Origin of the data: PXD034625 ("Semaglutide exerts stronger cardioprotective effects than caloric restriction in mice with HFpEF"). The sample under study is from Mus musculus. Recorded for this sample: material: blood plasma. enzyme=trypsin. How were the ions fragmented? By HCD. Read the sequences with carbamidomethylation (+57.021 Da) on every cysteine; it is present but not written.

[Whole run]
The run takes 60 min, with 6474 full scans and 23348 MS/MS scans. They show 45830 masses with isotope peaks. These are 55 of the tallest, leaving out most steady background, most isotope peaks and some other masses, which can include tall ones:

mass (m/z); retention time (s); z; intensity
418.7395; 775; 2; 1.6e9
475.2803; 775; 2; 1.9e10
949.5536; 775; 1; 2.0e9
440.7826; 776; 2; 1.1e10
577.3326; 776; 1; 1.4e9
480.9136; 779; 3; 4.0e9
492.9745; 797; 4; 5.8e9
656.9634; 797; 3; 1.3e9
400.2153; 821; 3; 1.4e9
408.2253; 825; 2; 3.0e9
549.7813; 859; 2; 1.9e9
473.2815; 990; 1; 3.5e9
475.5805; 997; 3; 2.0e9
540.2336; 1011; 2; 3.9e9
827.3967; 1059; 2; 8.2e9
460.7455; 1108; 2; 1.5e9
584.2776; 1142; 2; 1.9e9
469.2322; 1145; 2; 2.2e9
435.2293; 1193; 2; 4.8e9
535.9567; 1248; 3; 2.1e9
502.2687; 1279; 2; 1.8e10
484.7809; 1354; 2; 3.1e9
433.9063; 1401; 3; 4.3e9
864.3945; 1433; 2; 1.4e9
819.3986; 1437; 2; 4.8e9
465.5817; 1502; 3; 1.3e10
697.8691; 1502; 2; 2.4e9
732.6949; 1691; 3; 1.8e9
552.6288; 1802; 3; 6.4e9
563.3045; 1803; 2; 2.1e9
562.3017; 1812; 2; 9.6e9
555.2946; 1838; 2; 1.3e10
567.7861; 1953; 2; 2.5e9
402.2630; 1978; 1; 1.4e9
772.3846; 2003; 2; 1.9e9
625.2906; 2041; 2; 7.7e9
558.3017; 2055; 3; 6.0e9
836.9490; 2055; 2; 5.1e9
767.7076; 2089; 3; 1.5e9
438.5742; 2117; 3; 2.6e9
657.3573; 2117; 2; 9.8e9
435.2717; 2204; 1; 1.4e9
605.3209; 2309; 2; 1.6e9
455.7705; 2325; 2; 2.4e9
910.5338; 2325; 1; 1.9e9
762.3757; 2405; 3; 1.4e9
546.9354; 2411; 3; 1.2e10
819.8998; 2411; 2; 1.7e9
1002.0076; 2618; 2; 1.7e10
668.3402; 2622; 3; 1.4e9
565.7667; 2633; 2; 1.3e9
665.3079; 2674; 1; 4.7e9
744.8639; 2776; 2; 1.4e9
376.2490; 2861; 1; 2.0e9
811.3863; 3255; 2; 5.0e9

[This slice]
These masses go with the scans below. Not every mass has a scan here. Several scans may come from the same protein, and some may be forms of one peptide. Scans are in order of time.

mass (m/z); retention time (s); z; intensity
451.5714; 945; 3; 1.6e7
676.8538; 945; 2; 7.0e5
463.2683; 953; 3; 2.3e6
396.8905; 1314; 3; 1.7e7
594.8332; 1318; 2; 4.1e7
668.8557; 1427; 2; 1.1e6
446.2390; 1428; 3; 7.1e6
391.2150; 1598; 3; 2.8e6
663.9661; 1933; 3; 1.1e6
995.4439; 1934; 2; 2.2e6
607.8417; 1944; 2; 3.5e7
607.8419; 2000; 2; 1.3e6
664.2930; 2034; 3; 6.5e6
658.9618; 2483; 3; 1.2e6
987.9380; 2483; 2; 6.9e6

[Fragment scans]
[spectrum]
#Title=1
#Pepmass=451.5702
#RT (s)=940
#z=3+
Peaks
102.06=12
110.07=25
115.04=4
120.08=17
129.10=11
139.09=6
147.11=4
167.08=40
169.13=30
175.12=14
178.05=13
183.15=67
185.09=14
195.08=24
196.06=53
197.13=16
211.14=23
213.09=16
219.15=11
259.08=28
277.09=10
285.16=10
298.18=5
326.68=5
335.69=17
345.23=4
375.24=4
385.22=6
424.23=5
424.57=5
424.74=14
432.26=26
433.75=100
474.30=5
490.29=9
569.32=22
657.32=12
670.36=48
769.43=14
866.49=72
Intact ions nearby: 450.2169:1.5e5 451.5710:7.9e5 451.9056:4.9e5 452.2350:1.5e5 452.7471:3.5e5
Matched peaks:
- 175.12: y1 +R
- 345.23: y3 +AV
- 432.26: y4 +S
- 569.32: y5 +H
- 285.16: y5^2+
- 670.36: y6 +T
- 335.69: y6^2+
- 769.43: y7 +V
- 385.22: y7^2+
- 866.49: y8 +P
- 433.75: y8^2+
- 490.29: y9^2+ +L
- 277.09: b2 +EM(ox)
- 326.68: y6-H2O^2+
- 424.74: y8-H2O^2+
- 213.09: b2-CH4SO
- 259.08: b2-H2O
- 102.06: a1
- 169.13: int. PV-CO
- 183.15: int. PL-CO
- 197.13: int. PV
- 211.14: int. PL
- 298.18: int. PVT
- 110.07: immonium H
ID: EM(ox)PLPVTHSAVR (99%)
Protein: Pregnancy zone protein (Pzp, Q61838)

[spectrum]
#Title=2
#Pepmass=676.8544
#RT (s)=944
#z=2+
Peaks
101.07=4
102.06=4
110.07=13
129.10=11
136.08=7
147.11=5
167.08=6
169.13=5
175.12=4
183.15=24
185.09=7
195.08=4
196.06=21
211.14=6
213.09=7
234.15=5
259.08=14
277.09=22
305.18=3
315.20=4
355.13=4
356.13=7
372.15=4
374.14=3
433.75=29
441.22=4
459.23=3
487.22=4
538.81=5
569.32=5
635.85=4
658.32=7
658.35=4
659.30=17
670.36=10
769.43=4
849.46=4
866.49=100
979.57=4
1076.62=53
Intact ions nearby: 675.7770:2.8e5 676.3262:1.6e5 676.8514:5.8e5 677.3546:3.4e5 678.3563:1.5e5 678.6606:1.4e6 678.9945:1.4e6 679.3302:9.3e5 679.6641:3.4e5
Same neutral mass as scan 1, at another charge and at about the same time. The peaks in common include that scan's b2, y1, y5, y6, y7, y8 and y8^2+.
Matched peaks:
- 175.12: y1 +R
- 569.32: y5
- 670.36: y6 +T
- 769.43: y7 +V
- 866.49: y8 +P
- 433.75: y8^2+
- 979.57: y9 +L
- 1076.62: y10 +P
- 538.81: y10^2+
- 277.09: b2 +EM(ox)
- 374.14: b3 +P
- 487.22: b4 +L
- 849.46: y8-NH3
- 213.09: b2-CH4SO
- 259.08: b2-H2O
- 356.13: b3-H2O
- 102.06: a1
- 459.23: a4
- 183.15: int. PL-CO
- 211.14: int. PL
- 110.07: immonium H
ID: EM(ox)PLPVTHSAVR (99%)
Protein: Pregnancy zone protein (Pzp, Q61838)

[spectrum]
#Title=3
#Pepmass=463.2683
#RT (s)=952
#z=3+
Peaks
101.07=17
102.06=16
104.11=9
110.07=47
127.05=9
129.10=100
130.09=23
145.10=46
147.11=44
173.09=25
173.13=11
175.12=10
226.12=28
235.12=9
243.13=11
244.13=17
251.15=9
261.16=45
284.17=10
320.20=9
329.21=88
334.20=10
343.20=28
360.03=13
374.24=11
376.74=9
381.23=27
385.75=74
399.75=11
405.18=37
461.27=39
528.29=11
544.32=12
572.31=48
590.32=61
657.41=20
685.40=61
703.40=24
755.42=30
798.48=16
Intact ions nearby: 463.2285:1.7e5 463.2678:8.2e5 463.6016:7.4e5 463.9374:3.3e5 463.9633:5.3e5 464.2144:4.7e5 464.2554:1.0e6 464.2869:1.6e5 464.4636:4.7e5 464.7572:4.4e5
Matched peaks:
- 147.11: y1 +K
- 261.16: y2 +N
- 374.24: y3 +L
- 461.27: y4 +S
- 590.32: y5 +E
- 703.40: y6 +L
- 572.31: b5
- 685.40: b6 +L
- 343.20: b6^2+
- 798.48: b7 +L
- 399.75: b7^2+
- 129.10: y1-H2O
- 130.09: y1-NH3
- 244.13: y2-NH3
- 334.20: b6-H2O^2+
- 544.32: a5
- 657.41: a6
- 102.06: immonium E
ID: AKRSELLESLNK (99%)
Protein: Pregnancy zone protein (Pzp, Q61838)

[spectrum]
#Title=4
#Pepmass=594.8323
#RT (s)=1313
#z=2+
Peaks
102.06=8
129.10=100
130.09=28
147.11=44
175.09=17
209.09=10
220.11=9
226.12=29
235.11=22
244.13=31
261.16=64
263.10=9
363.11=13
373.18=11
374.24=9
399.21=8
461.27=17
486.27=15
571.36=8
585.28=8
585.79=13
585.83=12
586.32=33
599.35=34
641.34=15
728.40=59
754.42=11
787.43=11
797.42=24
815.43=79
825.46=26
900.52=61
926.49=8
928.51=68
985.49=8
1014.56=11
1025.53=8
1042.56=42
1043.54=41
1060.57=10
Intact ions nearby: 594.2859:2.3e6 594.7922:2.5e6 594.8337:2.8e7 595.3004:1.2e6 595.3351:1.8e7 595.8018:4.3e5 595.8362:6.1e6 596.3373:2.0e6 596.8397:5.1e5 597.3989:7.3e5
Compared with scan 3, the neutral mass is about 199.13 Da lighter. Recurring here: scan 3's y1, y2, y3 and y4. Moved by the same mass: scan 3's b5 to 373.18 (b3 here), b6 to 486.27 (b4 here), b7 to 599.35 (b5 here).
Matched peaks:
- 147.11: y1 +K
- 261.16: y2 +N
- 374.24: y3 +L
- 461.27: y4 +S
- 373.18: b3 +RSE
- 486.27: b4 +L
- 599.35: b5 +L
- 728.40: b6 +E
- 815.43: b7 +S
- 928.51: b8 +L
- 1042.56: b9 +N
- 129.10: y1-H2O
- 130.09: y1-NH3
- 244.13: y2-NH3
- 1014.56: y9-H2O
- 797.42: b7-H2O
- 399.21: b7-H2O^2+
- 1025.53: b9-NH3
- 571.36: a5
- 787.43: a7
- 900.52: a8
- 585.83: p-H2O^2+
- 586.32: p-NH3^2+
- 102.06: immonium E
ID: RSELLESLNK (99%)
Protein: Pregnancy zone protein (Pzp, Q61838)

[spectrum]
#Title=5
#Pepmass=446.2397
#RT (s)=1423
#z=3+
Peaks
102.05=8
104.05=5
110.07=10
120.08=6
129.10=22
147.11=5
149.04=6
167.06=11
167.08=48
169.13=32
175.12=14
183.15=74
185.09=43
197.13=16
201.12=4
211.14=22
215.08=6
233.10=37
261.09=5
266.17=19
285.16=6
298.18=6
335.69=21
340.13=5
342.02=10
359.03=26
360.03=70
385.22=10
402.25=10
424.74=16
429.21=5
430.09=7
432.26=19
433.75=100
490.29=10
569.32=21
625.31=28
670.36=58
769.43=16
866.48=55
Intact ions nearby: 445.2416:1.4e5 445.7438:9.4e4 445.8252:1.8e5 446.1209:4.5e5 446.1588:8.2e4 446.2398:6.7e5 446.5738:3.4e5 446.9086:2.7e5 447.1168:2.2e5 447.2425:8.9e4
Against scan 1, this peptide measures about 15.99 Da lighter. Recurring here: that scan's y5^2+, y6, y6^2+, y7, y7^2+, y8, y8^2+ and y9^2+. Shifted by that mass: that scan's b2 to 261.09.
Matched peaks:
- 175.12: y1 +R
- 432.26: y4 +SAV
- 569.32: y5 +H
- 285.16: y5^2+
- 670.36: y6 +T
- 335.69: y6^2+
- 769.43: y7 +V
- 385.22: y7^2+
- 866.48: y8 +P
- 433.75: y8^2+
- 490.29: y9^2+ +L
- 261.09: b2 +EM
- 424.74: y8-H2O^2+
- 340.13: b3-H2O
- 102.05: a1
- 233.10: a2
- 169.13: int. PV-CO
- 183.15: int. PL-CO
- 197.13: int. PV
- 201.12: int. VT
- 211.14: int. PL
- 298.18: int. PVT
- 104.05: immonium M
- 110.07: immonium H
ID: EMPLPVTHSAVR (99%)
Protein: Pregnancy zone protein (Pzp, Q61838)

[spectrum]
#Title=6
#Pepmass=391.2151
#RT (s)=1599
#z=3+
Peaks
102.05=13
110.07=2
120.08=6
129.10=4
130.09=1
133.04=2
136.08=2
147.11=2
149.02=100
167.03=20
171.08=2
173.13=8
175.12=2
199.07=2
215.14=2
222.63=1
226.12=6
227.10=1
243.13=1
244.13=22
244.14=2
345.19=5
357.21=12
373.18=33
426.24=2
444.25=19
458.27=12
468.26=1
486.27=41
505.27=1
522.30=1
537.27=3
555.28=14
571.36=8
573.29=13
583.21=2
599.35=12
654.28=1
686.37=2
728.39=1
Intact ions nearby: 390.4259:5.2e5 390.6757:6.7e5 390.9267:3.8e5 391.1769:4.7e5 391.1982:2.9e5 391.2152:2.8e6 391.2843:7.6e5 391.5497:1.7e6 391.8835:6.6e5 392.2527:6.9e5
Compared with scan 4, the neutral mass is about 17.03 Da lighter. Recurring here: that scan's b3, b4, b5, b6 and y1. Moved by the same mass: scan 4's y2 to 244.13, y3 to 357.21, y4 to 444.25.
Matched peaks:
- 147.11: y1 +K
- 244.13: y2 +N(-nh3)
- 357.21: y3 +L
- 444.25: y4 +S
- 222.63: y4^2+
- 573.29: y5 +E
- 686.37: y6 +L
- 244.14: b2 +RS
- 373.18: b3 +E
- 486.27: b4 +L
- 599.35: b5 +L
- 728.39: b6 +E
- 129.10: y1-H2O
- 130.09: y1-NH3
- 226.12: y2-H2O
- 227.10: y2-NH3
- 426.24: y4-H2O
- 555.28: y5-H2O
- 468.26: b4-H2O
- 345.19: a3
- 458.27: a4
- 571.36: a5
- 215.14: int. EL-CO
- 243.13: int. EL
- 102.05: immonium E
ID: RSELLESLN(-nh3)K (75%)
Protein: Pregnancy zone protein (Pzp, Q61838), if the peptide is right

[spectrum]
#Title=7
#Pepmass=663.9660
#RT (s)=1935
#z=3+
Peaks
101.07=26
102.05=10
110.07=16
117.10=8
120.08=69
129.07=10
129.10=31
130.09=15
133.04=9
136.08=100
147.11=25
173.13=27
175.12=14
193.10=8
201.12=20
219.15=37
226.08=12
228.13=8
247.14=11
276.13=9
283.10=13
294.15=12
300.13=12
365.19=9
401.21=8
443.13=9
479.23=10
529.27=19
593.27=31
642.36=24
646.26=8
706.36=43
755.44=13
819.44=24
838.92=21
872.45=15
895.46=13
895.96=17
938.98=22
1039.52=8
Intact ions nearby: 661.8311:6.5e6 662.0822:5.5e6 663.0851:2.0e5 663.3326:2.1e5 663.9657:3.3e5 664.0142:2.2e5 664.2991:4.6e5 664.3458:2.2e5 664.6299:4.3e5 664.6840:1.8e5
Matched peaks:
- 147.11: y1 +K
- 294.15: y2 +M(ox)
- 365.19: y3 +A
- 479.23: y4 +N
- 593.27: y5 +N
- 706.36: y6 +L
- 819.44: y7 +L
- 1039.52: y9 +GY
- 129.10: y1-H2O
- 130.09: y1-NH3
- 529.27: y5-CH4SO
- 642.36: y6-CH4SO
- 755.44: y7-CH4SO
- 226.08: b2-H2O
- 283.10: b3-H2O
- 443.13: b4-H2O
- 102.05: a1
- 228.13: int. LN
- 276.13: int. FQ
- 300.13: int. NNA
- 101.07: immonium Q
- 120.08: immonium F
- 133.04: immonium C(cam)
- 136.08: immonium Y
ID: ENGCFQQSGYLLNNAM(ox)K (99%)
Protein: Pregnancy zone protein (Pzp, Q61838)

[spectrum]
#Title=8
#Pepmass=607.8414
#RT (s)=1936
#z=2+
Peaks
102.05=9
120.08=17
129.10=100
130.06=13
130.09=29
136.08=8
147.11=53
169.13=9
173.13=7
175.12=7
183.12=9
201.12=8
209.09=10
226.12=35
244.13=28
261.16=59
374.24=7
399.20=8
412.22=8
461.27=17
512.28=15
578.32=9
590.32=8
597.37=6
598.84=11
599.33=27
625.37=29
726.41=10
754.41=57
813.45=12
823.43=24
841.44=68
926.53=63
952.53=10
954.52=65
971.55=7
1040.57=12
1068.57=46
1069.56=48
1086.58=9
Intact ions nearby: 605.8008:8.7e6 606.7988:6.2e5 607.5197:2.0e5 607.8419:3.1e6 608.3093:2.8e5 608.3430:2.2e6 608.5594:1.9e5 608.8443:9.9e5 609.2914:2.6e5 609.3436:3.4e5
Compared with scan 4, the neutral mass is about 26.02 Da heavier. Recurring here: that scan's y1, y2, y3 and y4. Moved by the same mass: that scan's b3 to 399.20, b4 to 512.28, b5 to 625.37, b6 to 754.41, b7 to 841.44.
Matched peaks:
- 147.11: y1 +K
- 261.16: y2 +N
- 374.24: y3 +L
- 461.27: y4 +S
- 590.32: y5 +E
- 183.12: b1 +(+26)-R
- 399.20: b3 +SE
- 512.28: b4 +L
- 625.37: b5 +L
- 754.41: b6 +E
- 841.44: b7 +S
- 954.52: b8 +L
- 1068.57: b9 +N
- 129.10: y1-H2O
- 130.09: y1-NH3
- 244.13: y2-NH3
- 823.43: b7-H2O
- 412.22: b7-H2O^2+
- 597.37: a5
- 726.41: a6
- 813.45: a7
- 926.53: a8
- 1040.57: a9
- 598.84: p-H2O^2+
- 599.33: p-NH3^2+
- 173.13: int. SL-CO
- 201.12: int. SL
- 102.05: immonium E
ID: (+26)-RSELLESLNK (55%)
Protein: Pregnancy zone protein (Pzp, Q61838), if the peptide is right

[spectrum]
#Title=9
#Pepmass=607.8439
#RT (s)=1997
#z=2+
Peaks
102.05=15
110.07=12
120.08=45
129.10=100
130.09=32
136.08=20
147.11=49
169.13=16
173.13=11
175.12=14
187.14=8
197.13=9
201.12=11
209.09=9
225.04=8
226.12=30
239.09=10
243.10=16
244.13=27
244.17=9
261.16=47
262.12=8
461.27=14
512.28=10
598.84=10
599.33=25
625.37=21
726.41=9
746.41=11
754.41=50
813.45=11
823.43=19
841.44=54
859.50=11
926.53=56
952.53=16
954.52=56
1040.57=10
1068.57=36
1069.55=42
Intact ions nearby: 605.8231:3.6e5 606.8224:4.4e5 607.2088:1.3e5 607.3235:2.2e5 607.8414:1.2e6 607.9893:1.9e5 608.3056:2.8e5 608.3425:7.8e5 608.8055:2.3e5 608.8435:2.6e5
Matched peaks: no assignments
ID: unassigned

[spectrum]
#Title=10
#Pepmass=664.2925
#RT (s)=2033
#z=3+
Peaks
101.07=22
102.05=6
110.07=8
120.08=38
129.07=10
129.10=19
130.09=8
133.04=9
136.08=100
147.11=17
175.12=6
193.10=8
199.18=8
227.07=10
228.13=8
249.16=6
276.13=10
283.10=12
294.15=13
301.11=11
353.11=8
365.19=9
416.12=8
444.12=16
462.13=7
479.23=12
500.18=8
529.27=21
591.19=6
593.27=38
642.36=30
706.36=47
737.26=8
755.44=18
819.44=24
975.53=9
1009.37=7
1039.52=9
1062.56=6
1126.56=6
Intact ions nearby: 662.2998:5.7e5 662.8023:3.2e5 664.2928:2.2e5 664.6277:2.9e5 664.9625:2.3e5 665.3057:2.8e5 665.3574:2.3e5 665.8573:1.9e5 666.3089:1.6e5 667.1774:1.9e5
Compared with scan 7, the neutral mass is about 0.98 Da heavier. The peaks in common include scan 7's y1, y2, y3, y4, y5, y6, y7 and y9.
Matched peaks:
- 147.11: y1 +K
- 294.15: y2 +M(ox)
- 365.19: y3 +A
- 479.23: y4 +N
- 593.27: y5 +N
- 706.36: y6 +L
- 819.44: y7 +L
- 1039.52: y9 +GY
- 1126.56: y10 +S
- 462.13: b4
- 737.26: b6 +FQ
- 1009.37: b9 +QSG
- 129.10: y1-H2O
- 130.09: y1-NH3
- 529.27: y5-CH4SO
- 642.36: y6-CH4SO
- 755.44: y7-CH4SO
- 975.53: y9-CH4SO
- 1062.56: y10-CH4SO
- 227.07: b2-H2O
- 444.12: b4-H2O
- 591.19: b5-H2O
- 102.05: a1
- 228.13: int. LN
- 276.13: int. FQ
- 101.07: immonium Q
- 120.08: immonium F
- 133.04: immonium C(cam)
- 136.08: immonium Y
ID: EN(deam)GCFQQSGYLLNNAM(ox)K (95%)
Protein: Pregnancy zone protein (Pzp, Q61838)

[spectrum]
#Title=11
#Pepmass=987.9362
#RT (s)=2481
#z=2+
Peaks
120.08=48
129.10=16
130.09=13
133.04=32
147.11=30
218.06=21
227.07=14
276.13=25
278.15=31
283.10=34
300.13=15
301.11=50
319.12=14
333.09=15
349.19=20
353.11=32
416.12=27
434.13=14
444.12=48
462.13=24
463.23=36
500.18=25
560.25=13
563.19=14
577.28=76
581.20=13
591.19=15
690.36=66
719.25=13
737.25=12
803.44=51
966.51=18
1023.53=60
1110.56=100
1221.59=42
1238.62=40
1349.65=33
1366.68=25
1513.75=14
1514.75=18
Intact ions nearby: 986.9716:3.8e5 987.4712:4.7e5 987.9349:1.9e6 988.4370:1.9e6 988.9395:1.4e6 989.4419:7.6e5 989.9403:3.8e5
Against scan 10, the neutral mass is about 16.00 Da lighter. Shared peaks include that scan's b4, b6 and y1. Moved by the same mass: that scan's y2 to 278.15, y3 to 349.19, y4 to 463.23, y5 to 577.28, y6 to 690.36.
Matched peaks:
- 147.11: y1 +K
- 278.15: y2 +M
- 349.19: y3 +A
- 463.23: y4 +N
- 577.28: y5 +N
- 690.36: y6 +L
- 803.44: y7 +L
- 966.51: y8 +Y
- 1023.53: y9 +G
- 1110.56: y10 +S
- 1238.62: y11 +Q
- 1366.68: y12 +Q
- 1513.75: y13 +F
- 462.13: b4
- 737.25: b6 +FQ
- 129.10: y1-H2O
- 130.09: y1-NH3
- 560.25: y5-NH3
- 1221.59: y11-NH3
- 1349.65: y12-NH3
- 227.07: b2-H2O
- 444.12: b4-H2O
- 591.19: b5-H2O
- 719.25: b6-H2O
- 434.13: a4
- 218.06: int. GC
- 276.13: int. FQ
- 300.13: int. NNA
- 333.09: int. N(deam)GC
- 120.08: immonium F
- 133.04: immonium C(cam)
- 1514.75: y13 iso1
ID: EN(deam)GCFQQSGYLLNNAMK (98%)
Protein: Pregnancy zone protein (Pzp, Q61838)

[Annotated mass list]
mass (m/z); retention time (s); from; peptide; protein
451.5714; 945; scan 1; EM(ox)PLPVTHSAVR; Pzp
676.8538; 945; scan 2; EM(ox)PLPVTHSAVR; Pzp
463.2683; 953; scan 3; AKRSELLESLNK; Pzp
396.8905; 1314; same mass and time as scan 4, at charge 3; RSELLESLNK; Pzp
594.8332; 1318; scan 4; RSELLESLNK; Pzp
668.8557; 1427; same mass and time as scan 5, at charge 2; EMPLPVTHSAVR; Pzp
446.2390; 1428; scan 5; EMPLPVTHSAVR; Pzp
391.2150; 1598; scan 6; RSELLESLN(-nh3)K (uncertain); Pzp, if the peptide is right
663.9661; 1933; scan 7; ENGCFQQSGYLLNNAM(ox)K; Pzp
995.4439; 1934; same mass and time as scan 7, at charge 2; ENGCFQQSGYLLNNAM(ox)K; Pzp
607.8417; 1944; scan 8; (+26)-RSELLESLNK (uncertain); Pzp, if the peptide is right
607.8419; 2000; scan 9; unlabelled; -
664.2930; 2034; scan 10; EN(deam)GCFQQSGYLLNNAM(ox)K; Pzp
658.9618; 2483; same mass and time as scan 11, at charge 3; EN(deam)GCFQQSGYLLNNAMK; Pzp
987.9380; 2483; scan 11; EN(deam)GCFQQSGYLLNNAMK; Pzp

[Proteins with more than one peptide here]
- Scans 1, 2, 3, 4, 5, 7, 10 and 11: 4 peptides of Pregnancy zone protein (Pzp, Q61838). These scans cover residues 1089-1105, 1124-1135 and 1173-1184 of its 1495 residues. Scans 6 and 8 may belong here too.